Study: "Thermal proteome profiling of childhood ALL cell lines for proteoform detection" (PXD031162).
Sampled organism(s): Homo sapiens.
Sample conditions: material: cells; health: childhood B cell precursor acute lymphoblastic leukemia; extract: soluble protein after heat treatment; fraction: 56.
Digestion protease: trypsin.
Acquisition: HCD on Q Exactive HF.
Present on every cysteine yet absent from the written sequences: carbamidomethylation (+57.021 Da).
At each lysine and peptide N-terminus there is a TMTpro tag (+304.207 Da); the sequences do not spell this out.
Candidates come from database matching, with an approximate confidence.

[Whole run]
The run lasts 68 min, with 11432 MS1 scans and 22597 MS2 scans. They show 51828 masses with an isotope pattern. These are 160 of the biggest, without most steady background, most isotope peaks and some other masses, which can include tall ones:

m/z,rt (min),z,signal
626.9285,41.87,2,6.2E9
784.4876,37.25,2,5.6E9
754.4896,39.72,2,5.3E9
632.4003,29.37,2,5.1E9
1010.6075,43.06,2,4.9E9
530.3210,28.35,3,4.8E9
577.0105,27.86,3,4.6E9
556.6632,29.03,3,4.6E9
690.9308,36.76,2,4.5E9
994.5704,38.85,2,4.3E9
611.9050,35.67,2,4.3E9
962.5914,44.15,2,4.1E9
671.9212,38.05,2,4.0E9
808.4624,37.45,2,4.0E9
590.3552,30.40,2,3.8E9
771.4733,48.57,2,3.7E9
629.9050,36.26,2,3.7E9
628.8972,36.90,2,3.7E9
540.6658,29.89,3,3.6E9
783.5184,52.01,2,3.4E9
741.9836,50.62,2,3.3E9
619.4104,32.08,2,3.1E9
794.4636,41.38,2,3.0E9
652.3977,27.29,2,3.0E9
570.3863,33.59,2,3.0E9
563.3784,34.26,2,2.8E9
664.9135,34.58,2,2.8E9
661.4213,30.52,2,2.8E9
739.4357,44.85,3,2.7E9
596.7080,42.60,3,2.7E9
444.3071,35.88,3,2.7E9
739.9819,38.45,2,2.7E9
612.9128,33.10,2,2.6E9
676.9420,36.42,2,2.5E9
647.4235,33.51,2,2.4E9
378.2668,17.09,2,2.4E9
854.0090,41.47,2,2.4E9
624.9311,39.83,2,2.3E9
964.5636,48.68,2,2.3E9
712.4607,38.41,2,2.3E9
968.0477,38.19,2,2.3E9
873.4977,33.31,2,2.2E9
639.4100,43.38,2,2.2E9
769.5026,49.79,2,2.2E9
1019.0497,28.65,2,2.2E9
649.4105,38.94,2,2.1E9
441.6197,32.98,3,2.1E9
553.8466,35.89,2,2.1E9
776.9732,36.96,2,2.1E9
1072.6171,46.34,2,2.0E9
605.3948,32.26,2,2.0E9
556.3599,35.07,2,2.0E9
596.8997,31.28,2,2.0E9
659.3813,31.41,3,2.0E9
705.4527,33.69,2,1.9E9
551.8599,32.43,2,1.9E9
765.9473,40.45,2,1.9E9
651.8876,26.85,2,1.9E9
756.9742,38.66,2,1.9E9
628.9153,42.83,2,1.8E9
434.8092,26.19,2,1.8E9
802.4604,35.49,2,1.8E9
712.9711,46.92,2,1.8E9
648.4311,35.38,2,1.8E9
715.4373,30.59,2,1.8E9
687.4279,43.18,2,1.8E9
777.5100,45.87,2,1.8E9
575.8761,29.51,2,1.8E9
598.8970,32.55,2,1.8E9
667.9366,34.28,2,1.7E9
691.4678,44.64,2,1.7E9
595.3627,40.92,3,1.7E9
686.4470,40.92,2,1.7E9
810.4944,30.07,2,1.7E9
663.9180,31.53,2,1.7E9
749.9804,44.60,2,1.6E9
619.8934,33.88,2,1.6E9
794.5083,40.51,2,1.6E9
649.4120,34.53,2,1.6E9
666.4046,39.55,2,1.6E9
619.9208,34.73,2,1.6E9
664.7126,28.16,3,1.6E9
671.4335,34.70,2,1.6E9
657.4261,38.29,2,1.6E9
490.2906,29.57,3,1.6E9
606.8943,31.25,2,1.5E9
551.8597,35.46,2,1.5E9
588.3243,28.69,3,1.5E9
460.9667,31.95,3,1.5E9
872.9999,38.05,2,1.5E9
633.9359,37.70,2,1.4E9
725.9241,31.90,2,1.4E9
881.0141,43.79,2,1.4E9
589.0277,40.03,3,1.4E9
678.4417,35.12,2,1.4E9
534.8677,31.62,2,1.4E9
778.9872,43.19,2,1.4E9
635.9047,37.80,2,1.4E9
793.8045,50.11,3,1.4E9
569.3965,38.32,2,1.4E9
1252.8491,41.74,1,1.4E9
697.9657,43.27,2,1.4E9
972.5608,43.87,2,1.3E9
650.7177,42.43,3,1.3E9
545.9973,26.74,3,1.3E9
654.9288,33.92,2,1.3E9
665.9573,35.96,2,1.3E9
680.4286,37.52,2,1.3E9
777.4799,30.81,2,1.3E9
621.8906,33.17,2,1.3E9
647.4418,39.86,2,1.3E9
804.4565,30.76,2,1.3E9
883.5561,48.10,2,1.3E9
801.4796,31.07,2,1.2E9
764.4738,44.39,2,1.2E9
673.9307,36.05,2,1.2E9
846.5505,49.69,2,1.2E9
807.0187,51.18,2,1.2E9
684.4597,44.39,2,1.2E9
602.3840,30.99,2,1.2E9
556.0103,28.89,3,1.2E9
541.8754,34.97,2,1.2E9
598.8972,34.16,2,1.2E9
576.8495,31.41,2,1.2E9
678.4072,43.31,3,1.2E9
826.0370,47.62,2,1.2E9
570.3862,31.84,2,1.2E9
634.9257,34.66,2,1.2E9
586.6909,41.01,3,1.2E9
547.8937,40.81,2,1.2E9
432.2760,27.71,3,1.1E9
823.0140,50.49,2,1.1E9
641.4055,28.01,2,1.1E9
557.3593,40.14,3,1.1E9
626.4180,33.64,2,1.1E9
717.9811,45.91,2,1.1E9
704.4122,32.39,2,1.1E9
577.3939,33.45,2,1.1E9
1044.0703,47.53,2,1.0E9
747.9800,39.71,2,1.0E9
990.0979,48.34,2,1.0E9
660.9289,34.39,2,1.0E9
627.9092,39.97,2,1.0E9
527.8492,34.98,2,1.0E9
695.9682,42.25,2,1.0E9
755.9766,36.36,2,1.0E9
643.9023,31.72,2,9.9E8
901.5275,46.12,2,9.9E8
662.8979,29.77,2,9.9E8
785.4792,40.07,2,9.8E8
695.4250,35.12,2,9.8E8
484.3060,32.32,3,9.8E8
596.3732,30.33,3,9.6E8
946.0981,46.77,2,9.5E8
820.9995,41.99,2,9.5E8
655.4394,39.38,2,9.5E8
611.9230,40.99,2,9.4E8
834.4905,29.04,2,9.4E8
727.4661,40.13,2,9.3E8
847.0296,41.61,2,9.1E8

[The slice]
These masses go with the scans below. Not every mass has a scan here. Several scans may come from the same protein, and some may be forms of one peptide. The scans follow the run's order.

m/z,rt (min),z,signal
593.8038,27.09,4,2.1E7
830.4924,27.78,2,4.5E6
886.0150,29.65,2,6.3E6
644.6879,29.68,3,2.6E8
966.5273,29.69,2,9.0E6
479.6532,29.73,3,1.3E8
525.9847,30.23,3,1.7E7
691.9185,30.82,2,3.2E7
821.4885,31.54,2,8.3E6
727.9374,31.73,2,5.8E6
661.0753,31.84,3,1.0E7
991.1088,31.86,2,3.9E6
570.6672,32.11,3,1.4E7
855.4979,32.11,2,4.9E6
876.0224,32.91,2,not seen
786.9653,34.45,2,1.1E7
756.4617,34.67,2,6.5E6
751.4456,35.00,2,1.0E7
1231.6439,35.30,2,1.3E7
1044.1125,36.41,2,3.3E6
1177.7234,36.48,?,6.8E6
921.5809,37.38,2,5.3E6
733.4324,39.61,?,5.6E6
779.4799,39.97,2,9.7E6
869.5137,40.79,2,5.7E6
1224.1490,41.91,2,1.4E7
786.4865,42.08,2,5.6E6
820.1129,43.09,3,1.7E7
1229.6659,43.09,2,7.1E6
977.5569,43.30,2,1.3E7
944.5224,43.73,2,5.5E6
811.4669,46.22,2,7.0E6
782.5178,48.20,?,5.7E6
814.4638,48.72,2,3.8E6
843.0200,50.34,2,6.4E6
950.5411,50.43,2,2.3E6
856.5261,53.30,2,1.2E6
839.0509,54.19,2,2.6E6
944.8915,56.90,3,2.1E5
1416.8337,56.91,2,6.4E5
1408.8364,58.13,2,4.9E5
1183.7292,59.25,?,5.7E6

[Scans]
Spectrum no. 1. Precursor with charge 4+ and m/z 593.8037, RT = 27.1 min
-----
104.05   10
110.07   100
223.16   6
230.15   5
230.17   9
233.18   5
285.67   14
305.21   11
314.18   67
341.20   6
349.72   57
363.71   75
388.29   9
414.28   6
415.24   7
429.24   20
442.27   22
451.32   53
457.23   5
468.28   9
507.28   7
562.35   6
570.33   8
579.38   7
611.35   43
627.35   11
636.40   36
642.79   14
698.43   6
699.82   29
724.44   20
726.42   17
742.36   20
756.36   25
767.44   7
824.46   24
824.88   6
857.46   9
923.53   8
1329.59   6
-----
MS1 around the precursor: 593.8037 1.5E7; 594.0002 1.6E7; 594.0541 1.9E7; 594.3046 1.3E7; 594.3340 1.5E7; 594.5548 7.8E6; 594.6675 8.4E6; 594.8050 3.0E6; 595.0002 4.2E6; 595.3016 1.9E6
Candidates, best first: {"YCQRPCDNLHLCK": "very strong, 99%"}
Fragment ions:
* 451.32 = y1
* 611.35 = y2
* 724.44 = y3
* 468.28 = b1
* 642.79 = b7^2
* 699.82 = b8^2
* 824.88 = b10^2
* 110.07 = imm. H
* 305.21 = whole tag

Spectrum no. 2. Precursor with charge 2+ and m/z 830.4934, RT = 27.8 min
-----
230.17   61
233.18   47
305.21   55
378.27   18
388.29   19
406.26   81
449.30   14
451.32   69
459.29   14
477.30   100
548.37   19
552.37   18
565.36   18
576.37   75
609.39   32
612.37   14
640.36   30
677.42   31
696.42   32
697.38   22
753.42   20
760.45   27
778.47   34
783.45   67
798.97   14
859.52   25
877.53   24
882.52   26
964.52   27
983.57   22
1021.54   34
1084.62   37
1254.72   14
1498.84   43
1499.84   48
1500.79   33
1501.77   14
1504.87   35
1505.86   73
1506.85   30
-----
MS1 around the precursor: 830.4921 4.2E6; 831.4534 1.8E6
Candidates, best first: {"TAVTTVSSGTK": "very strong, 99%"}
Fragment ions:
* 451.32 = y1
* 552.37 = y2
* 609.39 = y3
* 696.42 = y4
* 783.45 = y5
* 882.52 = y6
* 983.57 = y7
* 1084.62 = y8
* 1254.72 = y10
* 406.26 = b1
* 477.30 = b2
* 576.37 = b3
* 677.42 = b4
* 778.47 = b5
* 877.53 = b6
* 459.29 = b2-18
* 760.45 = b5-18
* 859.52 = b6-18
* 378.27 = a1
* 449.30 = a2
* 548.37 = a3
* 305.21 = whole tag

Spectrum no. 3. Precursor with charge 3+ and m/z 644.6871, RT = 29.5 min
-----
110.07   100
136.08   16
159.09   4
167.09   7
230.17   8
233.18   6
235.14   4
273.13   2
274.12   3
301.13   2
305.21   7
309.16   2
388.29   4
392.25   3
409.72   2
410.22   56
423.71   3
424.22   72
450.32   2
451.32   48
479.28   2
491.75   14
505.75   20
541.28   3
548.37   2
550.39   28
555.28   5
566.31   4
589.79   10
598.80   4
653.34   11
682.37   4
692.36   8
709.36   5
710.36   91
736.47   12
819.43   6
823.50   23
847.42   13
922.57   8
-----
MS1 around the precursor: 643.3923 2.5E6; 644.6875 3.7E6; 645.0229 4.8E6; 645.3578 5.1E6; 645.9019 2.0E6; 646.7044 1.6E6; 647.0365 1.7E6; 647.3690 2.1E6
Candidates, best first: {"SSSSGHYVSWVK": "very strong, 99%"}
Fragment ions:
* 451.32 = y1
* 550.39 = y2
* 736.47 = y3
* 823.50 = y4
* 922.57 = y5
* 392.25 = b1
* 479.28 = b2
* 566.31 = b3
* 653.34 = b4
* 710.36 = b5
* 847.42 = b6
* 424.22 = b6^2
* 505.75 = b7^2
* 555.28 = b8^2
* 598.80 = b9^2
* 692.36 = b5-18
* 589.79 = b9-18^2
* 682.37 = a5
* 819.43 = a6
* 273.13 = HY-28 internal
* 274.12 = SW internal
* 301.13 = HY internal
* 110.07 = imm. H
* 136.08 = imm. Y
* 159.09 = imm. W
* 305.21 = whole tag

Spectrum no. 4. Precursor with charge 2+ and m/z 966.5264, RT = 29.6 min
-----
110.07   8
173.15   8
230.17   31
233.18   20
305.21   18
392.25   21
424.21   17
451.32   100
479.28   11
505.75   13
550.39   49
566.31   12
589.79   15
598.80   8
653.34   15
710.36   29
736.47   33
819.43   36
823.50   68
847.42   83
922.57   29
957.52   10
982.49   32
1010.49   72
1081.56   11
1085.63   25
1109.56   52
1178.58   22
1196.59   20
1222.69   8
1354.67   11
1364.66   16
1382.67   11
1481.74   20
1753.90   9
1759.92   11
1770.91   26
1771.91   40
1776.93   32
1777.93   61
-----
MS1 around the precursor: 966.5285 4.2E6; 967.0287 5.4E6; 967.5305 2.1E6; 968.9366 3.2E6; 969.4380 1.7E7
The same neutral mass as scan 3, at another charge and at about the same time. Shared peaks include scan 3's b6^2, b7^2, b9^2, y1, y2, y3, y4 and y5.
Candidates, best first: {"SSSSGHYVSWVK": "very strong, 99%"}
Fragment ions:
* 451.32 = y1
* 550.39 = y2
* 736.47 = y3
* 823.50 = y4
* 922.57 = y5
* 1085.63 = y6
* 1222.69 = y7
* 392.25 = b1
* 479.28 = b2
* 566.31 = b3
* 653.34 = b4
* 710.36 = b5
* 847.42 = b6
* 424.21 = b6^2
* 1010.49 = b7
* 505.75 = b7^2
* 1109.56 = b8
* 1196.59 = b9
* 598.80 = b9^2
* 1382.67 = b10
* 1481.74 = b11
* 1178.58 = b9-18
* 589.79 = b9-18^2
* 1364.66 = b10-18
* 819.43 = a6
* 982.49 = a7
* 1081.56 = a8
* 1354.67 = a10
* 957.52 = prec-18^2
* 110.07 = imm. H
* 305.21 = whole tag

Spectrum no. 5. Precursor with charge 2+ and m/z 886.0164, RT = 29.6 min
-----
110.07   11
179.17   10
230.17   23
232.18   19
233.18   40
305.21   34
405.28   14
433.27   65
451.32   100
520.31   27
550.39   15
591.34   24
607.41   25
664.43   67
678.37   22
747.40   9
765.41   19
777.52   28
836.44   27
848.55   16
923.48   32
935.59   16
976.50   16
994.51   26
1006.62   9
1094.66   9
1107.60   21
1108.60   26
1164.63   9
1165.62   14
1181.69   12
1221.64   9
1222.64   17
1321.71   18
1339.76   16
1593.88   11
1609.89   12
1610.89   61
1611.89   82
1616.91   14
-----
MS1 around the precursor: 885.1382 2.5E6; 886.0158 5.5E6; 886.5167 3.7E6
Candidates, best first: {"QSASSASALGGVK": "very strong, 99%"}
Fragment ions:
* 451.32 = y1
* 550.39 = y2
* 607.41 = y3
* 664.43 = y4
* 777.52 = y5
* 848.55 = y6
* 935.59 = y7
* 1006.62 = y8
* 433.27 = b1
* 520.31 = b2
* 591.34 = b3
* 678.37 = b4
* 765.41 = b5
* 836.44 = b6
* 923.48 = b7
* 994.51 = b8
* 1107.60 = b9
* 1164.63 = b10
* 1221.64 = b11
* 747.40 = b5-18
* 976.50 = b8-18
* 405.28 = a1
* 305.21 = whole tag
* 1108.60 = b9+i

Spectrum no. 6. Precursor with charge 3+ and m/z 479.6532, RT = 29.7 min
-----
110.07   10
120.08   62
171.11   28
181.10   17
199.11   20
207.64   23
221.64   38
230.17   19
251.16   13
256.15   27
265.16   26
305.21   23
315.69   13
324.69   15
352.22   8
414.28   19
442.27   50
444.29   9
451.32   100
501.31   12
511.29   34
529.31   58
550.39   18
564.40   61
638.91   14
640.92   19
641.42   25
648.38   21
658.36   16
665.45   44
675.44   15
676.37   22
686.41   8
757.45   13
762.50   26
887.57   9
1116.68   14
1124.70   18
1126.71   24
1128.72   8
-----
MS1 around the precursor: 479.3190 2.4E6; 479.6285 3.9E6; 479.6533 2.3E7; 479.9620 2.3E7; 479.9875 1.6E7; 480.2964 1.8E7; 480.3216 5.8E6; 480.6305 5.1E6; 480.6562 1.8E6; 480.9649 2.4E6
Candidates, best first: {"RIEAIVK": "strong, 90%"}
Fragment ions:
* 451.32 = y1
* 550.39 = y2
* 352.22 = b3^2
* 887.57 = b5
* 444.29 = b5^2
* 686.41 = b3-17
* 757.45 = b4-17
* 305.21 = whole tag

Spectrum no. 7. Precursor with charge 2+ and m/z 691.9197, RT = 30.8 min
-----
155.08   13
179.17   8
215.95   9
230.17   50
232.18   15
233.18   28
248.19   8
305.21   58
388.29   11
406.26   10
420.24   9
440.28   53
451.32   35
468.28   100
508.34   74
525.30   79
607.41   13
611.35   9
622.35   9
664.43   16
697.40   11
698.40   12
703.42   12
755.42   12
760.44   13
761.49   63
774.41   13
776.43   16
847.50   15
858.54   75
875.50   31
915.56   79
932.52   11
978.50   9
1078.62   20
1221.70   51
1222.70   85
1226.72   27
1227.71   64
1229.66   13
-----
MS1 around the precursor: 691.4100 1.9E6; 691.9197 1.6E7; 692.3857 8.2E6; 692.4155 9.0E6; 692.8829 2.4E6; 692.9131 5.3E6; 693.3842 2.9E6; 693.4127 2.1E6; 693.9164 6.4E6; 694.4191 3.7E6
Candidates, best first: {"YGPPGVGK": "very strong, 99%"}
Fragment ions:
* 451.32 = y1
* 508.34 = y2
* 607.41 = y3
* 664.43 = y4
* 761.49 = y5
* 858.54 = y6
* 915.56 = y7
* 468.28 = b1
* 525.30 = b2
* 622.35 = b3
* 776.43 = b5
* 875.50 = b6
* 932.52 = b7
* 440.28 = a1
* 847.50 = a6
* 155.08 = GP internal
* 305.21 = whole tag

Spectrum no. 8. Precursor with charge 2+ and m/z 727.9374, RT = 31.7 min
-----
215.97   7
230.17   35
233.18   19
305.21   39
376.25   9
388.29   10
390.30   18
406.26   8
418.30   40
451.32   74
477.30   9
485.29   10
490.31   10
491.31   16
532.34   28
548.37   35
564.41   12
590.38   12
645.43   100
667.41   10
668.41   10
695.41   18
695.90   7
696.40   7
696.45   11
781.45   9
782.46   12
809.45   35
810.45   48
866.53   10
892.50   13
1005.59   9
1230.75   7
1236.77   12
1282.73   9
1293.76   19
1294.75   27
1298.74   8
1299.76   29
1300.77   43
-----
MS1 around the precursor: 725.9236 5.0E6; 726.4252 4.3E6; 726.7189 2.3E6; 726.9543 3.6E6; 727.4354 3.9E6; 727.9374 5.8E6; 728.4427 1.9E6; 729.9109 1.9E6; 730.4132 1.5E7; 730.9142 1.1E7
Candidates, best first: {"LNYNPPK isolated at M+1": "very strong, 99%"}
Fragment ions:
* 451.32 = y1
* 548.37 = y2
* 645.43 = y3
* 418.30 = b1
* 532.34 = b2
* 695.41 = b3
* 809.45 = b4
* 390.30 = a1
* 667.41 = a3
* 781.45 = a4
* 305.21 = whole tag
* 668.41 = a3+i
* 782.46 = a4+i
* 810.45 = b4+i

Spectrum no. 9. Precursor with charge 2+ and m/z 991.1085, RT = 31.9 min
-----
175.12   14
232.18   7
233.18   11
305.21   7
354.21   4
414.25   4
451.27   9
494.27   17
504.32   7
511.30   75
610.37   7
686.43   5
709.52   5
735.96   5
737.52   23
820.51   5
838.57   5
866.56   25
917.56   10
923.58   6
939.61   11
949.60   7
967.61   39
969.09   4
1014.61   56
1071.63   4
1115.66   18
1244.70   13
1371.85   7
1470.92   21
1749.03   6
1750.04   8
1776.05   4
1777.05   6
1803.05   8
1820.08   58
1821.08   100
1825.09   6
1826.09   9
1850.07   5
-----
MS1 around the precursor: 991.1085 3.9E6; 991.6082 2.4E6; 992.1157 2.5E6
Candidates, best first: {"KETPPPLVPPAAR": "very strong, 99%"}
Fragment ions:
* 175.12 = y1
* 414.25 = y4
* 511.30 = y5
* 610.37 = y6
* 820.51 = y8
* 917.56 = y9
* 1014.61 = y10
* 1115.66 = y11
* 1244.70 = y12
* 737.52 = b1
* 866.56 = b2
* 967.61 = b3
* 1371.85 = b7
* 686.43 = b7^2
* 1470.92 = b8
* 735.96 = b8^2
* 494.27 = y5-17
* 949.60 = b3-18
* 709.52 = a1
* 838.57 = a2
* 939.61 = a3
* 504.32 = PPPLV internal
* 305.21 = whole tag

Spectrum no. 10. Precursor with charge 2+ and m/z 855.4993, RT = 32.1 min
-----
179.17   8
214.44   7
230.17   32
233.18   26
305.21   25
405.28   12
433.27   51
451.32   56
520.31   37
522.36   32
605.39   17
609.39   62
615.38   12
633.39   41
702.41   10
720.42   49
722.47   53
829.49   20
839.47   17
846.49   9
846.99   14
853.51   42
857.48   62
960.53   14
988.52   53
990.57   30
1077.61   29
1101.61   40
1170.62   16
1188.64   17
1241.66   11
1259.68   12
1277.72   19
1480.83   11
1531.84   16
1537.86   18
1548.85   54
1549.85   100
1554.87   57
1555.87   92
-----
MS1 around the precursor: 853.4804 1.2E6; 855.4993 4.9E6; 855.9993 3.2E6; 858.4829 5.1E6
Candidates, best first: {"QSLSHMLSAK": "very strong, 99%"}
Fragment ions:
* 451.32 = y1
* 522.36 = y2
* 609.39 = y3
* 722.47 = y4
* 853.51 = y5
* 990.57 = y6
* 1077.61 = y7
* 1277.72 = y9
* 433.27 = b1
* 520.31 = b2
* 633.39 = b3
* 720.42 = b4
* 857.48 = b5
* 988.52 = b6
* 1101.61 = b7
* 1188.64 = b8
* 1259.68 = b9
* 615.38 = b3-18
* 702.41 = b4-18
* 839.47 = b5-18
* 1170.62 = b8-18
* 1241.66 = b9-18
* 405.28 = a1
* 605.39 = a3
* 829.49 = a5
* 960.53 = a6
* 846.49 = prec-18^2
* 846.99 = prec-17^2
* 305.21 = whole tag

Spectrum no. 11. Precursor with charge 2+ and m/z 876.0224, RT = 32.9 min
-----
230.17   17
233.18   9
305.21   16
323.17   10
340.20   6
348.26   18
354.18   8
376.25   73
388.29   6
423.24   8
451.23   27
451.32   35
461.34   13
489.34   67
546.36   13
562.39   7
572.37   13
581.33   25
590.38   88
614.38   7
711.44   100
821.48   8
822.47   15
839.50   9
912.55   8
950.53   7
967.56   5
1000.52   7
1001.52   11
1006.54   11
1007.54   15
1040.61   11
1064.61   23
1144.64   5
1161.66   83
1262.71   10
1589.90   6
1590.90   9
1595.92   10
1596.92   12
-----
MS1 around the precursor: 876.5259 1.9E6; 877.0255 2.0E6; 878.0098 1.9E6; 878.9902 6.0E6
Candidates, best first: {"AITPPQQPYK": "very strong, 99%"}
Fragment ions:
* 451.32 = y1
* 614.38 = y2
* 711.44 = y3
* 839.50 = y4
* 967.56 = y5
* 1064.61 = y6
* 1161.66 = y7
* 581.33 = y7^2
* 1262.71 = y8
* 376.25 = b1
* 489.34 = b2
* 590.38 = b3
* 912.55 = b6
* 1040.61 = b7
* 821.48 = y4-18
* 822.47 = y4-17
* 950.53 = y5-17
* 1144.64 = y7-17
* 572.37 = b3-18
* 348.26 = a1
* 461.34 = a2
* 562.39 = a3
* 323.17 = PPQ internal
* 354.18 = PQQ internal
* 451.23 = PPQQ internal
* 305.21 = whole tag

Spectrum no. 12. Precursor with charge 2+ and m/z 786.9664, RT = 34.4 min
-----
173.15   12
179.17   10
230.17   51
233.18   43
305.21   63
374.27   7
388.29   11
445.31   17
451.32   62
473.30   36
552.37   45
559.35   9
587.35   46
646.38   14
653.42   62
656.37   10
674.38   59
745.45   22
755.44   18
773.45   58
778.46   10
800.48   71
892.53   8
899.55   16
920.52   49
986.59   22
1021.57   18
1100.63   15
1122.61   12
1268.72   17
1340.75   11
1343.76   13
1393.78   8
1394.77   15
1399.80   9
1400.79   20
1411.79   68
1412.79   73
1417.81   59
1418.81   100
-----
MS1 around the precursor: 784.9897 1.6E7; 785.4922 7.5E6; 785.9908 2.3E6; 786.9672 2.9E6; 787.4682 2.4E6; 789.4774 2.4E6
Candidates, best first: {"PANSVFTTK": "very strong, 99%"}
Fragment ions:
* 451.32 = y1
* 552.37 = y2
* 653.42 = y3
* 800.48 = y4
* 899.55 = y5
* 986.59 = y6
* 1100.63 = y7
* 473.30 = b2
* 587.35 = b3
* 674.38 = b4
* 773.45 = b5
* 920.52 = b6
* 1021.57 = b7
* 1122.61 = b8
* 656.37 = b4-18
* 755.44 = b5-18
* 374.27 = a1
* 445.31 = a2
* 559.35 = a3
* 646.38 = a4
* 745.45 = a5
* 892.53 = a6
* 778.46 = prec-17^2
* 305.21 = whole tag

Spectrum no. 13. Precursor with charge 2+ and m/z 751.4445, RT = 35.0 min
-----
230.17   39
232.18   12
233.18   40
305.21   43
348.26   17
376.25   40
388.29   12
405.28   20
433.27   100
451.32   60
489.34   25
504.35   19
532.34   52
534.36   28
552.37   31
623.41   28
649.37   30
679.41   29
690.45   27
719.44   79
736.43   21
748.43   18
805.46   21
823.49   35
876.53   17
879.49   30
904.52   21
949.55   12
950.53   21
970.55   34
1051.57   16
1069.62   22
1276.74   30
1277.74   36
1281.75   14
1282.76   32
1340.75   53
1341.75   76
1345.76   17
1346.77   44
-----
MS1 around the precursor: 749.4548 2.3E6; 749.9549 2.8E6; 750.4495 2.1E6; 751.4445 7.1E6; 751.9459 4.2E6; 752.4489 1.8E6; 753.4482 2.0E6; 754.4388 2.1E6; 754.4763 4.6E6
Candidates, best first: {"QVFGE(+14.02)ATK": "strong, 90%"}
Fragment ions:
* 451.32 = y1
* 552.37 = y2
* 623.41 = y3
* 823.49 = y5
* 970.55 = y6
* 1069.62 = y7
* 433.27 = b1
* 532.34 = b2
* 679.41 = b3
* 736.43 = b4
* 879.49 = b5
* 950.53 = b6
* 1051.57 = b7
* 534.36 = y2-18
* 405.28 = a1
* 504.35 = a2
* 305.21 = whole tag

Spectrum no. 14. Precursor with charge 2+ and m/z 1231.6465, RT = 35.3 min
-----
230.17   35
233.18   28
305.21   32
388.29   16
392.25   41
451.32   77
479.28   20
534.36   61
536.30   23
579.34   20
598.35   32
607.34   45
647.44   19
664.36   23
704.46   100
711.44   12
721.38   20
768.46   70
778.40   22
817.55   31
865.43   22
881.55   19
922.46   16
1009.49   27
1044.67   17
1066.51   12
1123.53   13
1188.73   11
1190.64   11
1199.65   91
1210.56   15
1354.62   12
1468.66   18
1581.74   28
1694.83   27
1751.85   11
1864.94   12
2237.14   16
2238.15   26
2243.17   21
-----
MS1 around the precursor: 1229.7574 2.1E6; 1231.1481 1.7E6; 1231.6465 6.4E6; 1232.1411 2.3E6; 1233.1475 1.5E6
Candidates, best first: {"SSGAGGGSGSGGSGSGGLIGLM(+15.99)K": "very strong, 99%"}
Fragment ions:
* 451.32 = y1
* 598.35 = y2
* 711.44 = y3
* 768.46 = y4
* 881.55 = y5
* 392.25 = b1
* 479.28 = b2
* 536.30 = b3
* 607.34 = b4
* 664.36 = b5
* 721.38 = b6
* 778.40 = b7
* 865.43 = b8
* 922.46 = b9
* 1009.49 = b10
* 1066.51 = b11
* 1123.53 = b12
* 1210.56 = b13
* 1354.62 = b15
* 1468.66 = b17
* 1581.74 = b18
* 1694.83 = b19
* 1751.85 = b20
* 1864.94 = b21
* 534.36 = y2-64
* 647.44 = y3-64
* 704.46 = y4-64
* 817.55 = y5-64
* 1044.67 = y8-64
* 1188.73 = y10-64
* 579.34 = a4
* 1199.65 = prec-64^2
* 305.21 = whole tag

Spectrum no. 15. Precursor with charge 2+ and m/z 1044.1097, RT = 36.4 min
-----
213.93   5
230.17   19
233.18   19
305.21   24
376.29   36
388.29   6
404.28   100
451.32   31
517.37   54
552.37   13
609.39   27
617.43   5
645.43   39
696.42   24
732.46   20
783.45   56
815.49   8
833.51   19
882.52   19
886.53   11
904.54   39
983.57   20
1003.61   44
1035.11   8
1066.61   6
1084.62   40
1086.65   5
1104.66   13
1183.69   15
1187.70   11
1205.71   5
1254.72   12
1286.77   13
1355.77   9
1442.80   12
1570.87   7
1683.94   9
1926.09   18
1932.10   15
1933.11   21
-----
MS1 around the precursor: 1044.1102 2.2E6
Compared with scan 2, the neutral mass is about 427.23 Da heavier. Shared peaks include scan 2's y2, y3, y4, y5, y6, y7, y8 and y10. Shifted by that mass: scan 2's b1 to 833.51 (b5 here), b2 to 904.54 (b6 here), b3 to 1003.61 (b7 here), b4 to 1104.66 (b8 here), b5 to 1205.71 (b9 here).
Candidates, best first: {"VIQSTAVTTVSSGTK": "very strong, 99%"}
Fragment ions:
* 451.32 = y1
* 552.37 = y2
* 609.39 = y3
* 696.42 = y4
* 783.45 = y5
* 882.52 = y6
* 983.57 = y7
* 1084.62 = y8
* 1183.69 = y9
* 1254.72 = y10
* 1355.77 = y11
* 1442.80 = y12
* 1570.87 = y13
* 1683.94 = y14
* 404.28 = b1
* 517.37 = b2
* 645.43 = b3
* 732.46 = b4
* 833.51 = b5
* 904.54 = b6
* 1003.61 = b7
* 1104.66 = b8
* 1205.71 = b9
* 1066.61 = y8-18
* 815.49 = b5-18
* 886.53 = b6-18
* 1086.65 = b8-18
* 1187.70 = b9-18
* 1286.77 = b10-18
* 376.29 = a1
* 617.43 = a3
* 1035.11 = prec-18^2
* 305.21 = whole tag

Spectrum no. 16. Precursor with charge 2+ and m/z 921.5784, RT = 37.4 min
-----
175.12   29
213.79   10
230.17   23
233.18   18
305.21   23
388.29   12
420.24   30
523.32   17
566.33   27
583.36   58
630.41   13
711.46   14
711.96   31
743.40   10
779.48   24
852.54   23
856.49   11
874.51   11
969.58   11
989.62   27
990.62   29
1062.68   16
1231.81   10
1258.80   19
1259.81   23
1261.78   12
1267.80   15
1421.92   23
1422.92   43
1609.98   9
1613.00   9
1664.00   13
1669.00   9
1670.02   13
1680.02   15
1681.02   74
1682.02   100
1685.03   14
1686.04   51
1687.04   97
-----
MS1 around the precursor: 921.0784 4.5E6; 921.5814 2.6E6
Candidates, best first: {"DKPLPVPPTLR isolated at M+1": "very strong, 99%"}
Fragment ions:
* 175.12 = y1
* 583.36 = y5
* 779.48 = y7
* 989.62 = y9
* 1421.92 = y10
* 711.46 = y10^2
* 420.24 = b1
* 852.54 = b2
* 1062.68 = b4
* 1258.80 = b6
* 566.33 = y5-17
* 305.21 = whole tag
* 711.96 = y10^2+i
* 990.62 = y9+i
* 1259.81 = b6+i
* 1422.92 = y10+i

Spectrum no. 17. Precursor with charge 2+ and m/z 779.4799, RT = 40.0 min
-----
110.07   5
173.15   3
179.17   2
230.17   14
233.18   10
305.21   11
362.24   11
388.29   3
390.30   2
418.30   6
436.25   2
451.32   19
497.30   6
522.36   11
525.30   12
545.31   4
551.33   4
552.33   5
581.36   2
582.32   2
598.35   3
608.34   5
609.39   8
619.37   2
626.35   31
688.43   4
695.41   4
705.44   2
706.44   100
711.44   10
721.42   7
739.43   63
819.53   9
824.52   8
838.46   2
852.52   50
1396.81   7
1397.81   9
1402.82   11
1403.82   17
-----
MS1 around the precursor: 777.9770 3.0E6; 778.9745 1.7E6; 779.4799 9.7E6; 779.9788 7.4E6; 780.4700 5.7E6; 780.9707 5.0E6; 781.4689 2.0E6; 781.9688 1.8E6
Candidates, best first: {"GYTLIPSAK": "very strong, 99%"}
Fragment ions:
* 451.32 = y1
* 522.36 = y2
* 609.39 = y3
* 706.44 = y4
* 819.53 = y5
* 362.24 = b1
* 525.30 = b2
* 626.35 = b3
* 739.43 = b4
* 852.52 = b5
* 688.43 = y4-18
* 608.34 = b3-18
* 721.42 = b4-18
* 497.30 = a2
* 598.35 = a3
* 711.44 = a4
* 824.52 = a5
* 305.21 = whole tag

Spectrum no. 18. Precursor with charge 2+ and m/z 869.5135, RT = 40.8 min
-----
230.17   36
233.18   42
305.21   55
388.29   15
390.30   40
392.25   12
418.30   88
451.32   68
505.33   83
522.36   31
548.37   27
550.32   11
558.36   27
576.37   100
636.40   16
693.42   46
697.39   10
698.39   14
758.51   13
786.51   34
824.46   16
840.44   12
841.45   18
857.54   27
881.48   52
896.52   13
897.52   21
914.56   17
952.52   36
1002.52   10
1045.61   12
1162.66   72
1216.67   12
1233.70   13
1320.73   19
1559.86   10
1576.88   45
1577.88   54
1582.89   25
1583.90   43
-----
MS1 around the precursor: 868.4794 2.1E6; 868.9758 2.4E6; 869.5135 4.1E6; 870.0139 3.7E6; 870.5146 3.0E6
Candidates, best first: {"LSAPLAGMGNAK": "very strong, 99%"}
Fragment ions:
* 451.32 = y1
* 522.36 = y2
* 636.40 = y3
* 693.42 = y4
* 824.46 = y5
* 881.48 = y6
* 952.52 = y7
* 1162.66 = y9
* 1233.70 = y10
* 1320.73 = y11
* 418.30 = b1
* 505.33 = b2
* 576.37 = b3
* 786.51 = b5
* 857.54 = b6
* 914.56 = b7
* 1045.61 = b8
* 1216.67 = b10
* 558.36 = b3-18
* 390.30 = a1
* 548.37 = a3
* 758.51 = a5
* 305.21 = whole tag

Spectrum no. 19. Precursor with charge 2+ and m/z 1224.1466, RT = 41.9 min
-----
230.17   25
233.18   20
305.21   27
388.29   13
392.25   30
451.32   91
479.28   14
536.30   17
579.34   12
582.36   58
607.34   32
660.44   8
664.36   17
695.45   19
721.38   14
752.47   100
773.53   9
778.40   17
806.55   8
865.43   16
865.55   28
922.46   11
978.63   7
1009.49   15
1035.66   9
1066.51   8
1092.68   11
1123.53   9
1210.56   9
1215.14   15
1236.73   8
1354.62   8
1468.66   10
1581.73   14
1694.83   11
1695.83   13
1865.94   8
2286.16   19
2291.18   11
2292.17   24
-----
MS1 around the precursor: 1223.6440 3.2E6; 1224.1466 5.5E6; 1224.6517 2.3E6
Candidates, best first: {"SSGAGGGSGSGGSGSGGLIGLMK isolated at M+1": "very strong, 99%"}
Fragment ions:
* 451.32 = y1
* 582.36 = y2
* 695.45 = y3
* 752.47 = y4
* 865.55 = y5
* 978.63 = y6
* 1035.66 = y7
* 1092.68 = y8
* 1236.73 = y10
* 392.25 = b1
* 479.28 = b2
* 536.30 = b3
* 607.34 = b4
* 664.36 = b5
* 721.38 = b6
* 778.40 = b7
* 865.43 = b8
* 922.46 = b9
* 1009.49 = b10
* 1066.51 = b11
* 1123.53 = b12
* 1210.56 = b13
* 1354.62 = b15
* 1468.66 = b17
* 1694.83 = b19
* 579.34 = a4
* 1215.14 = prec-17^2
* 305.21 = whole tag
* 1695.83 = b19+i

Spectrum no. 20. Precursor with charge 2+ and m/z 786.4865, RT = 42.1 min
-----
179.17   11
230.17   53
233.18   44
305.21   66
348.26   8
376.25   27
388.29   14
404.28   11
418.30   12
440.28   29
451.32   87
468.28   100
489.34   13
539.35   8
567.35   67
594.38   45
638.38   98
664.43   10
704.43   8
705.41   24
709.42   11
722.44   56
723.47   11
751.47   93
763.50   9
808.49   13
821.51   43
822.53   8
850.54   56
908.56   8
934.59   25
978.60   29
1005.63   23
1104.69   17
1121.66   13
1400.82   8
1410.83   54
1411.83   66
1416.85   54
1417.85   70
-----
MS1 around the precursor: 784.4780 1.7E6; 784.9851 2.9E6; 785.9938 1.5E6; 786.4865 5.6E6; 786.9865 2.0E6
Candidates, best first: {"YVALVQE(+14.02)K": "moderate, 70%", "YVAIVQE(+14.02)K": "very weak, 20%"}
These differ only by I and L, which have the same mass.
Fragment ions (first sequence):
* 451.32 = y1
* 594.38 = y2
* 722.44 = y3
* 821.51 = y4
* 934.59 = y5
* 1005.63 = y6
* 1104.69 = y7
* 468.28 = b1
* 567.35 = b2
* 638.38 = b3
* 751.47 = b4
* 850.54 = b5
* 978.60 = b6
* 1121.66 = b7
* 704.43 = y3-18
* 705.41 = y3-17
* 440.28 = a1
* 539.35 = a2
* 723.47 = a4
* 305.21 = whole tag

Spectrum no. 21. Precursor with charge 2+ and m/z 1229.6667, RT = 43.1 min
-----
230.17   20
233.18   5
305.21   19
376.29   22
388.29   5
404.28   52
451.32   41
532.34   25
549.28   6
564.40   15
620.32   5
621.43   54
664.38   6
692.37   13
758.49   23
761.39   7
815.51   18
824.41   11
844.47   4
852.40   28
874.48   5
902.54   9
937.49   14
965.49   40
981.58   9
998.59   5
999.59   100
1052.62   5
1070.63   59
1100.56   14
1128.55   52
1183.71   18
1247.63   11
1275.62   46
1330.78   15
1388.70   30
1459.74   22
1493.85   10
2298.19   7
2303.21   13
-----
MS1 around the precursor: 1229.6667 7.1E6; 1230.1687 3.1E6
Candidates, best first: {"VQCCLYFIAPSGHGLK": "very strong, 99%"}
Fragment ions:
* 451.32 = y1
* 564.40 = y2
* 621.43 = y3
* 758.49 = y4
* 815.51 = y5
* 902.54 = y6
* 999.59 = y7
* 1070.63 = y8
* 1183.71 = y9
* 1330.78 = y10
* 1493.85 = y11
* 404.28 = b1
* 532.34 = b2
* 692.37 = b3
* 852.40 = b4
* 965.49 = b5
* 1128.55 = b6
* 1275.62 = b7
* 1388.70 = b8
* 1459.74 = b9
* 981.58 = y7-18
* 1052.62 = y8-18
* 376.29 = a1
* 664.38 = a3
* 824.41 = a4
* 937.49 = a5
* 1100.56 = a6
* 1247.63 = a7
* 549.28 = PSGHGL internal
* 305.21 = whole tag

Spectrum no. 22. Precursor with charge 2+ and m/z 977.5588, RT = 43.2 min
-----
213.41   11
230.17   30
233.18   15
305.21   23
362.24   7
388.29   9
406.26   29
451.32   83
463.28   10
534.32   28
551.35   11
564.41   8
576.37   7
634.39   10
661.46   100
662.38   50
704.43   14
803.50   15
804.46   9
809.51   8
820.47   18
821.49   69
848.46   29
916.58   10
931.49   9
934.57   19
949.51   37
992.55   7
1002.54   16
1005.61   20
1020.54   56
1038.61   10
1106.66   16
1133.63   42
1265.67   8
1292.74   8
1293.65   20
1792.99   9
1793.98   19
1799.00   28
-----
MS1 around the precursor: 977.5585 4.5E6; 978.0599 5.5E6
Candidates, best first: {"TQQWTAICPLK": "very strong, 99%"}
Fragment ions:
* 451.32 = y1
* 564.41 = y2
* 661.46 = y3
* 821.49 = y4
* 934.57 = y5
* 1005.61 = y6
* 1106.66 = y7
* 1292.74 = y8
* 406.26 = b1
* 534.32 = b2
* 662.38 = b3
* 848.46 = b4
* 949.51 = b5
* 1020.54 = b6
* 1133.63 = b7
* 1293.65 = b8
* 804.46 = y4-17
* 931.49 = b5-18
* 1002.54 = b6-18
* 634.39 = a3
* 820.47 = a4
* 992.55 = a6
* 1265.67 = a8
* 305.21 = whole tag
Probably mixed in: GTIQVITQGTSLK [z=2] - b2 463.28, b3 576.37, b4 704.43, b5 803.50, y5 809.51, b6 916.58, y7 1038.61

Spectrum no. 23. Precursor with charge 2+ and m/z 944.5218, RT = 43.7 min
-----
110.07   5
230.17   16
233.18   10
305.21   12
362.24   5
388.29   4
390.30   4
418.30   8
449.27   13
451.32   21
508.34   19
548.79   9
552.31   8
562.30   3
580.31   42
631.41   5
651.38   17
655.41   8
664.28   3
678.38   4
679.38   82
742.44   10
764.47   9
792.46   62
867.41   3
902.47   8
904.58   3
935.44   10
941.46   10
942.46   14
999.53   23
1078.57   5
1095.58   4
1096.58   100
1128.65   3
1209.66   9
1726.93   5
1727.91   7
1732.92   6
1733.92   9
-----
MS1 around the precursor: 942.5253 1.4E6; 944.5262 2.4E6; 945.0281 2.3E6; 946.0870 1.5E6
Candidates, best first: {"GSMVLPPCSFGK": "very strong, 99%"}
Fragment ions:
* 451.32 = y1
* 508.34 = y2
* 655.41 = y3
* 742.44 = y4
* 902.47 = y5
* 999.53 = y6
* 1096.58 = y7
* 548.79 = y7^2
* 1209.66 = y8
* 362.24 = b1
* 449.27 = b2
* 580.31 = b3
* 679.38 = b4
* 792.46 = b5
* 1078.57 = y7-18
* 562.30 = b3-18
* 552.31 = a3
* 651.38 = a4
* 764.47 = a5
* 305.21 = whole tag

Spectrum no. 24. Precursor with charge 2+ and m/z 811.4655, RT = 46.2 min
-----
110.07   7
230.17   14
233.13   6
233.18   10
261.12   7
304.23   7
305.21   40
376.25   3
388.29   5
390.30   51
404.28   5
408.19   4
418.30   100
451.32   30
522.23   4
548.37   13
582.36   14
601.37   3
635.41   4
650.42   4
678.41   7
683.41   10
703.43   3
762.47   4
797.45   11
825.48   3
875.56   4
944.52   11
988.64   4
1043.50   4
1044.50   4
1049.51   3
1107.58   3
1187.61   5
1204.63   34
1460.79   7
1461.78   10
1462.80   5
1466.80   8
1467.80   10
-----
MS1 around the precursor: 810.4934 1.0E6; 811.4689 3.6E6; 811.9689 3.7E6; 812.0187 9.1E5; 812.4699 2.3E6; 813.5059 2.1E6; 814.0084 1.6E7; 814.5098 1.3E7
Candidates, best first: {"LPYFNTMK": "very strong, 99%"}
Fragment ions:
* 451.32 = y1
* 582.36 = y2
* 683.41 = y3
* 797.45 = y4
* 944.52 = y5
* 1107.58 = y6
* 1204.63 = y7
* 418.30 = b1
* 678.41 = b3
* 825.48 = b4
* 1187.61 = y7-17
* 390.30 = a1
* 650.42 = a3
* 233.13 = PY-28 internal
* 261.12 = PY internal
* 408.19 = PYF internal
* 522.23 = PYFN internal
* 305.21 = whole tag

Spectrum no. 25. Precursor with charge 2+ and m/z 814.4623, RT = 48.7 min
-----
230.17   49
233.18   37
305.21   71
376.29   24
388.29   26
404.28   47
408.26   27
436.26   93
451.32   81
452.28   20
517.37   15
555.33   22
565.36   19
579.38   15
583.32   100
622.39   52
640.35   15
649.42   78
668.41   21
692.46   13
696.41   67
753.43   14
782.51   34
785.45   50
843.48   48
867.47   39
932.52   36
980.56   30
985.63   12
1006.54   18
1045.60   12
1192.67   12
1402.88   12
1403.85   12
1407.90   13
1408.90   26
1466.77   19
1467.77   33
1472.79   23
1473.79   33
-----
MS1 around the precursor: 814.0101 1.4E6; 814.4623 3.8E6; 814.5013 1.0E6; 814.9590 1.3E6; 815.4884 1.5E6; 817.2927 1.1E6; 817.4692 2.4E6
Candidates, best first: {"MFIFYGNK": "very strong, 99%"}
Fragment ions:
* 451.32 = y1
* 565.36 = y2
* 622.39 = y3
* 785.45 = y4
* 932.52 = y5
* 1045.60 = y6
* 1192.67 = y7
* 436.26 = b1
* 583.32 = b2
* 696.41 = b3
* 843.48 = b4
* 1006.54 = b5
* 408.26 = a1
* 555.33 = a2
* 668.41 = a3
* 305.21 = whole tag

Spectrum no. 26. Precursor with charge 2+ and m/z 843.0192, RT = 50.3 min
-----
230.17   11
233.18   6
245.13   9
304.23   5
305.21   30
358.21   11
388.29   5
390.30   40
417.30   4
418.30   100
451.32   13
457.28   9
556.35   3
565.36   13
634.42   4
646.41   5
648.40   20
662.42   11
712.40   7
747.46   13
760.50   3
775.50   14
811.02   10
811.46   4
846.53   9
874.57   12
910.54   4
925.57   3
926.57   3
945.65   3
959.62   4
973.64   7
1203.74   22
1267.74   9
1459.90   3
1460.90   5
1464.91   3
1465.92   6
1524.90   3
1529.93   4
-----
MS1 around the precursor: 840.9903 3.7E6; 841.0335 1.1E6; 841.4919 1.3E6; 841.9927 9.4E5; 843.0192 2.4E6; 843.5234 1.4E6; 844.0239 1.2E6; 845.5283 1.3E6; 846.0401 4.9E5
Candidates, best first: {"LPFIVVM(+15.99)NK": "very strong, 99%"}
Fragment ions:
* 451.32 = y1
* 565.36 = y2
* 712.40 = y3
* 811.46 = y4
* 910.54 = y5
* 1267.74 = y8
* 418.30 = b1
* 662.42 = b3
* 775.50 = b4
* 874.57 = b5
* 973.64 = b6
* 648.40 = y3-64
* 846.53 = y5-64
* 959.62 = y6-64
* 1203.74 = y8-64
* 390.30 = a1
* 634.42 = a3
* 945.65 = a6
* 811.02 = prec-64^2
* 245.13 = PF internal
* 358.21 = PFI internal
* 457.28 = PFIV internal
* 556.35 = PFIVV internal
* 305.21 = whole tag

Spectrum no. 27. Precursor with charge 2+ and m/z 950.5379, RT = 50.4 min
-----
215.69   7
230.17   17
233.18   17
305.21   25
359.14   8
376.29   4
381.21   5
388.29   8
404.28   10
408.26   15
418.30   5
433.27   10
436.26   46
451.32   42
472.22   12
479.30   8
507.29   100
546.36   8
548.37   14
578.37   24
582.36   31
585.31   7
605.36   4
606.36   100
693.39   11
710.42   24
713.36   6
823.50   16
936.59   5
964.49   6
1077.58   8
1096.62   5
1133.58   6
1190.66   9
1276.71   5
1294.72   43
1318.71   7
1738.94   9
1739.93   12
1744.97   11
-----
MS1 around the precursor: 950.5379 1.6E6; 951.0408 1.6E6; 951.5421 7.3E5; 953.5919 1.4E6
Candidates, best first: {"MAVPTCLLQMK": "very strong, 99%"}
Fragment ions:
* 451.32 = y1
* 582.36 = y2
* 710.42 = y3
* 823.50 = y4
* 936.59 = y5
* 1096.62 = y6
* 1294.72 = y8
* 436.26 = b1
* 507.29 = b2
* 606.36 = b3
* 964.49 = b6
* 1077.58 = b7
* 1190.66 = b8
* 1318.71 = b9
* 693.39 = y3-17
* 1276.71 = y8-18
* 408.26 = a1
* 479.30 = a2
* 578.37 = a3
* 359.14 = PTC internal
* 472.22 = PTCL internal
* 585.31 = PTCLL internal
* 713.36 = PTCLLQ internal
* 305.21 = whole tag

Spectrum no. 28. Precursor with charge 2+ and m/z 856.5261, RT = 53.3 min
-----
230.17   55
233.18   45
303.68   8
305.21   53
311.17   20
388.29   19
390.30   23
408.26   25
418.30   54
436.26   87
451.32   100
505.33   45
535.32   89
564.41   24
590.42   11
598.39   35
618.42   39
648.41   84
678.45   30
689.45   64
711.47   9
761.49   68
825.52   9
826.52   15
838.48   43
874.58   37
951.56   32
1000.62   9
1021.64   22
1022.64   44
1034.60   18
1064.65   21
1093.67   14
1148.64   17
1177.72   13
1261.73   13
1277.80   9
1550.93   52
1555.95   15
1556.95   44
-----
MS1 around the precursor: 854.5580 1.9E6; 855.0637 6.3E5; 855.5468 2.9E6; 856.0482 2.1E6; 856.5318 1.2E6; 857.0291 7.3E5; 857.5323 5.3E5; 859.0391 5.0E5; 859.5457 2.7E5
Candidates, best first: {"MVILLCNLK": "very strong, 99%"}
Fragment ions:
* 451.32 = y1
* 564.41 = y2
* 678.45 = y3
* 838.48 = y4
* 951.56 = y5
* 1064.65 = y6
* 1177.72 = y7
* 436.26 = b1
* 535.32 = b2
* 648.41 = b3
* 761.49 = b4
* 874.58 = b5
* 1034.60 = b6
* 1148.64 = b7
* 1261.73 = b8
* 408.26 = a1
* 305.21 = whole tag

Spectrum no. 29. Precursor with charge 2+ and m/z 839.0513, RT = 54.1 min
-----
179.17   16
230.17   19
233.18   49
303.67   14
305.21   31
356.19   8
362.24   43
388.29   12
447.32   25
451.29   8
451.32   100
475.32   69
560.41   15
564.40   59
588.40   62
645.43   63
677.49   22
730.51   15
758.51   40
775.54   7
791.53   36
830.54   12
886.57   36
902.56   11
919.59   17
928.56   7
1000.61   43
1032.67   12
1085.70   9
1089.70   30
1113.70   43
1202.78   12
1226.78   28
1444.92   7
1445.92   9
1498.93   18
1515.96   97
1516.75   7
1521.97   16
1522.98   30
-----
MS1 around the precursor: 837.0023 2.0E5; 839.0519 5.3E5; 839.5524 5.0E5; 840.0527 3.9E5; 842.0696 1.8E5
Candidates, best first: {"GLLGLQNLLK": "very strong, 99%"}
Fragment ions:
* 451.32 = y1
* 564.40 = y2
* 677.49 = y3
* 791.53 = y4
* 919.59 = y5
* 1032.67 = y6
* 1089.70 = y7
* 1202.78 = y8
* 362.24 = b1
* 475.32 = b2
* 588.40 = b3
* 645.43 = b4
* 758.51 = b5
* 886.57 = b6
* 1000.61 = b7
* 1113.70 = b8
* 1226.78 = b9
* 902.56 = y5-17
* 447.32 = a2
* 560.41 = a3
* 730.51 = a5
* 1085.70 = a8
* 830.54 = prec-17^2
* 356.19 = LQN internal
* 305.21 = whole tag

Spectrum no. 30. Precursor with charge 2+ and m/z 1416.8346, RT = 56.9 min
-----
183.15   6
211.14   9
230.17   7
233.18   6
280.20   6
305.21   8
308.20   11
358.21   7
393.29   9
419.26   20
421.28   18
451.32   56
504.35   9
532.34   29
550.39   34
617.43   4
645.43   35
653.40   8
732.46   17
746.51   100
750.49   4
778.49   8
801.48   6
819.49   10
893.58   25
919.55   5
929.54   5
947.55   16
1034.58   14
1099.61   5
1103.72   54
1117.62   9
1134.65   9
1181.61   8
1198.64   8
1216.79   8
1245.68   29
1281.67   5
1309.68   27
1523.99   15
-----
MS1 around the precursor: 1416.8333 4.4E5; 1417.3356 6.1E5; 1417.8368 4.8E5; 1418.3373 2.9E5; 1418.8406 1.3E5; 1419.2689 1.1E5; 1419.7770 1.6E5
Candidates, best first: {"NILSSQSM(+15.99)QPPIIPLFPVVK": "very strong, 99%"}
Fragment ions:
* 451.32 = y1
* 550.39 = y2
* 746.51 = y4
* 893.58 = y5
* 1103.72 = y7
* 1216.79 = y8
* 1523.99 = y11
* 419.26 = b1
* 532.34 = b2
* 645.43 = b3
* 732.46 = b4
* 819.49 = b5
* 947.55 = b6
* 1034.58 = b7
* 1181.61 = b8
* 1309.68 = b9
* 801.48 = b5-18
* 929.54 = b6-18
* 1117.62 = b8-64
* 1245.68 = b9-64
* 504.35 = a2
* 617.43 = a3
* 919.55 = a6
* 1281.67 = a9
* 183.15 = PI-28 internal
* 211.14 = PI internal
* 308.20 = PPI internal
* 358.21 = PLF internal
* 421.28 = PPII internal
* 653.40 = PLFPVV internal
* 305.21 = whole tag

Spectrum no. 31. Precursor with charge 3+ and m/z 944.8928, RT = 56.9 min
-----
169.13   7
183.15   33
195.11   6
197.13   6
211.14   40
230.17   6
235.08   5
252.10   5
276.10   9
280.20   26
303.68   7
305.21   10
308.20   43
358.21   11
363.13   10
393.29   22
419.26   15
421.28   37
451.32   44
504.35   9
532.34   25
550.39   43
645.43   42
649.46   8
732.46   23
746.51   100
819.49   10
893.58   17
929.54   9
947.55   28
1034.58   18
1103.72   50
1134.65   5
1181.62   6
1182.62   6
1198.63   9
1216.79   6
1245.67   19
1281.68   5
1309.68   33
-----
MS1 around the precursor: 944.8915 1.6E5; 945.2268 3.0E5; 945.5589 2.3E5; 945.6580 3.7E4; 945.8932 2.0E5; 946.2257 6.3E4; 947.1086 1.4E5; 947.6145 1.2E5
The same neutral mass as scan 30, at another charge and at about the same time. The peaks in common include that scan's b8, b9, y1, y2, y4, y5, y7 and y8.
Candidates, best first: {"NILSSQSM(+15.99)QPPIIPLFPVVK": "very strong, 99%"}
Fragment ions:
* 451.32 = y1
* 550.39 = y2
* 649.46 = y3
* 746.51 = y4
* 893.58 = y5
* 1103.72 = y7
* 1216.79 = y8
* 419.26 = b1
* 532.34 = b2
* 645.43 = b3
* 732.46 = b4
* 819.49 = b5
* 947.55 = b6
* 1034.58 = b7
* 1181.62 = b8
* 1309.68 = b9
* 929.54 = b6-18
* 1245.67 = b9-64
* 504.35 = a2
* 1281.68 = a9
* 169.13 = PV-28 internal
* 183.15 = PI-28 internal
* 195.11 = PP internal
* 197.13 = PV internal
* 211.14 = PI internal
* 235.08 = SM(+15.99) internal
* 276.10 = M(+15.99)Q internal
* 308.20 = PPI internal
* 358.21 = PLF internal
* 363.13 = QSM(+15.99) internal
* 421.28 = PPII internal
* 305.21 = whole tag
* 1182.62 = b8+i

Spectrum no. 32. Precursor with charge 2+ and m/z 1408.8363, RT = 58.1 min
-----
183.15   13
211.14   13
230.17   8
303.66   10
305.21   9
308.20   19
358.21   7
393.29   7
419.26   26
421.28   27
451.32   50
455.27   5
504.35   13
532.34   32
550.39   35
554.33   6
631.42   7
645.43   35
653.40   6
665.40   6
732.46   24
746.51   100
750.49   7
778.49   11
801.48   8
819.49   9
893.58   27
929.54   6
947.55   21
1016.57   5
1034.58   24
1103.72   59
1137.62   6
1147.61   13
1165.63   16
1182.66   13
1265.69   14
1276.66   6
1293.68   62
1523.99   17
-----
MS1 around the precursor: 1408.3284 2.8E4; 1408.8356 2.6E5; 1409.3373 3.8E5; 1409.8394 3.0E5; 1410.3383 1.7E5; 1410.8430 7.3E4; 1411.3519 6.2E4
Relative to scan 30, the neutral mass is about 16.00 Da lighter. The peaks in common include that scan's b6, b7, y1, y2, y4, y5, y7 and y11. Moved by the same mass: that scan's b8 to 1165.63, b9 to 1293.68.
Candidates, best first: {"NILSSQSMQPPIIPLFPVVK": "very strong, 99%"}
Fragment ions:
* 451.32 = y1
* 550.39 = y2
* 746.51 = y4
* 893.58 = y5
* 1103.72 = y7
* 1523.99 = y11
* 419.26 = b1
* 532.34 = b2
* 645.43 = b3
* 732.46 = b4
* 819.49 = b5
* 947.55 = b6
* 1034.58 = b7
* 1165.63 = b8
* 1293.68 = b9
* 801.48 = b5-18
* 929.54 = b6-18
* 1016.57 = b7-18
* 1147.61 = b8-18
* 1276.66 = b9-17
* 504.35 = a2
* 1137.62 = a8
* 1265.69 = a9
* 183.15 = PI-28 internal
* 211.14 = PI internal
* 308.20 = PPI internal
* 358.21 = PLF internal
* 421.28 = PPII internal
* 455.27 = PLFP internal
* 554.33 = PLFPV internal
* 631.42 = PPIIPL internal
* 653.40 = PLFPVV internal
* 305.21 = whole tag

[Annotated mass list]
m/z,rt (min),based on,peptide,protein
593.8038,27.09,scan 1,YCQRPCDNLHLCK,ZC3HAV1
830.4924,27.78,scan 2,TAVTTVSSGTK,AIMP1
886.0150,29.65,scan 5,QSASSASALGGVK,CTSD
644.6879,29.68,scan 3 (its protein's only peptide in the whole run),SSSSGHYVSWVK,USP14 (rests on one peptide)
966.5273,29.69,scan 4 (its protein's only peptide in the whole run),SSSSGHYVSWVK,USP14 (rests on one peptide)
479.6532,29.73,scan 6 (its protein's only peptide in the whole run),RIEAIVK,NDUFV2 (rests on one peptide)
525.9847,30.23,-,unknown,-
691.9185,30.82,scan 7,YGPPGVGK,LONP1
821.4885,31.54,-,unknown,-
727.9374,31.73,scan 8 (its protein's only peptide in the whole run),LNYNPPK isolated at M+1,GAN (rests on one peptide)
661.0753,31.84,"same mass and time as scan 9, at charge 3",KETPPPLVPPAAR,WDR77
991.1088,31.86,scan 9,KETPPPLVPPAAR,WDR77
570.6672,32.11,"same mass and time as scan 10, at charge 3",QSLSHMLSAK,COPB1
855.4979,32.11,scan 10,QSLSHMLSAK,COPB1
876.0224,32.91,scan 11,AITPPQQPYK,CDK12
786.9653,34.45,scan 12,PANSVFTTK,ZC3HAV1
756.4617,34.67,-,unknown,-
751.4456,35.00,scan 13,QVFGE(+14.02)ATK,CTSD
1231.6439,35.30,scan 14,SSGAGGGSGSGGSGSGGLIGLM(+15.99)K,CBL
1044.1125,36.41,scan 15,VIQSTAVTTVSSGTK,AIMP1
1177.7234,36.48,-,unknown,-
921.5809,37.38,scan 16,DKPLPVPPTLR isolated at M+1,CBL
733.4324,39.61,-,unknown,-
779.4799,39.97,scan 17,GYTLIPSAK,RAPGEF6
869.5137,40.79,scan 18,LSAPLAGMGNAK,CLASP2
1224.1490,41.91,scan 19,SSGAGGGSGSGGSGSGGLIGLMK isolated at M+1,CBL
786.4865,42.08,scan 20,YVALVQE(+14.02)K (I or L uncertain),COPB1 (or a close relative)
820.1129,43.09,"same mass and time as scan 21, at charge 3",VQCCLYFIAPSGHGLK,SEPTIN7
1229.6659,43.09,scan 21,VQCCLYFIAPSGHGLK,SEPTIN7
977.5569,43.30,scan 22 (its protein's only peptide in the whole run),TQQWTAICPLK,GAN (rests on one peptide)
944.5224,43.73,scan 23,GSMVLPPCSFGK,RAPGEF6
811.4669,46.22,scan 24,LPYFNTMK,CDK12 (or a close relative)
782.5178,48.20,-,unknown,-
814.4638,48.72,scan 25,MFIFYGNK,AP2A2
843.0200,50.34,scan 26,LPFIVVM(+15.99)NK,GPN1
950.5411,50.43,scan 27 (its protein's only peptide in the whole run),MAVPTCLLQMK,COMMD9 (rests on one peptide)
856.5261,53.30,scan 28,MVILLCNLK,AIMP1
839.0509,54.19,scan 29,GLLGLQNLLK,CLASP2 (or a close relative)
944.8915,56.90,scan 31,NILSSQSM(+15.99)QPPIIPLFPVVK,RAPGEF6
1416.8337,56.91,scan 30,NILSSQSM(+15.99)QPPIIPLFPVVK,RAPGEF6
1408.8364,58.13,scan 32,NILSSQSMQPPIIPLFPVVK,RAPGEF6
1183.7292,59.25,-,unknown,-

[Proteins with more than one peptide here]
- Scans 1 and 12: 2 peptides of Zinc finger CCCH-type antiviral protein 1 (ZC3HAV1, Q7Z2W4). These scans cover residues 77-89 and 598-606 of its 902 residues.
- Scans 2, 15 and 28: 3 peptides of Aminoacyl tRNA synthase complex-interacting multifunctional protein 1 (AIMP1, Q12904). These scans cover residues 96-110 and 206-214 of its 312 residues.
- Scans 5 and 13: 2 peptides of Cathepsin D (CTSD, P07339). These scans cover residues 161-173 and 177-184 of its 412 residues.
- Scans 8 and 22: 2 peptides of Gigaxonin (GAN, Q9H2C0). These scans cover residues 59-65 and 445-455 of its 597 residues.
- Scans 10 and 20: 2 peptides of Coatomer subunit beta (COPB1, P53618). These scans cover residues 568-575 and 637-646 of its 953 residues. 1 of the peptides could also come from a close relative.
- Scans 11 and 24: 2 peptides of Cyclin-dependent kinase 12 (CDK12, Q9NYV4). These scans cover residues 690-699 and 966-973 of its 1490 residues. 1 of the peptides could also come from a close relative.
- Scans 14, 16 and 19: 2 peptides of E3 ubiquitin-protein ligase CBL (CBL, P22681). These scans cover residues 8-30 and 530-540 of its 906 residues.
- Scans 17, 23, 30, 31 and 32: 3 peptides of Rap guanine nucleotide exchange factor 6 (RAPGEF6, Q8TEU7). These scans cover residues 86-97, 998-1017 and 1249-1257 of its 1601 residues.
- Scans 18 and 29: 2 peptides of CLIP-associating protein 2 (CLASP2, O75122). These scans cover residues 429-440 and 673-682 of its 1294 residues. 1 of the peptides could also come from a close relative.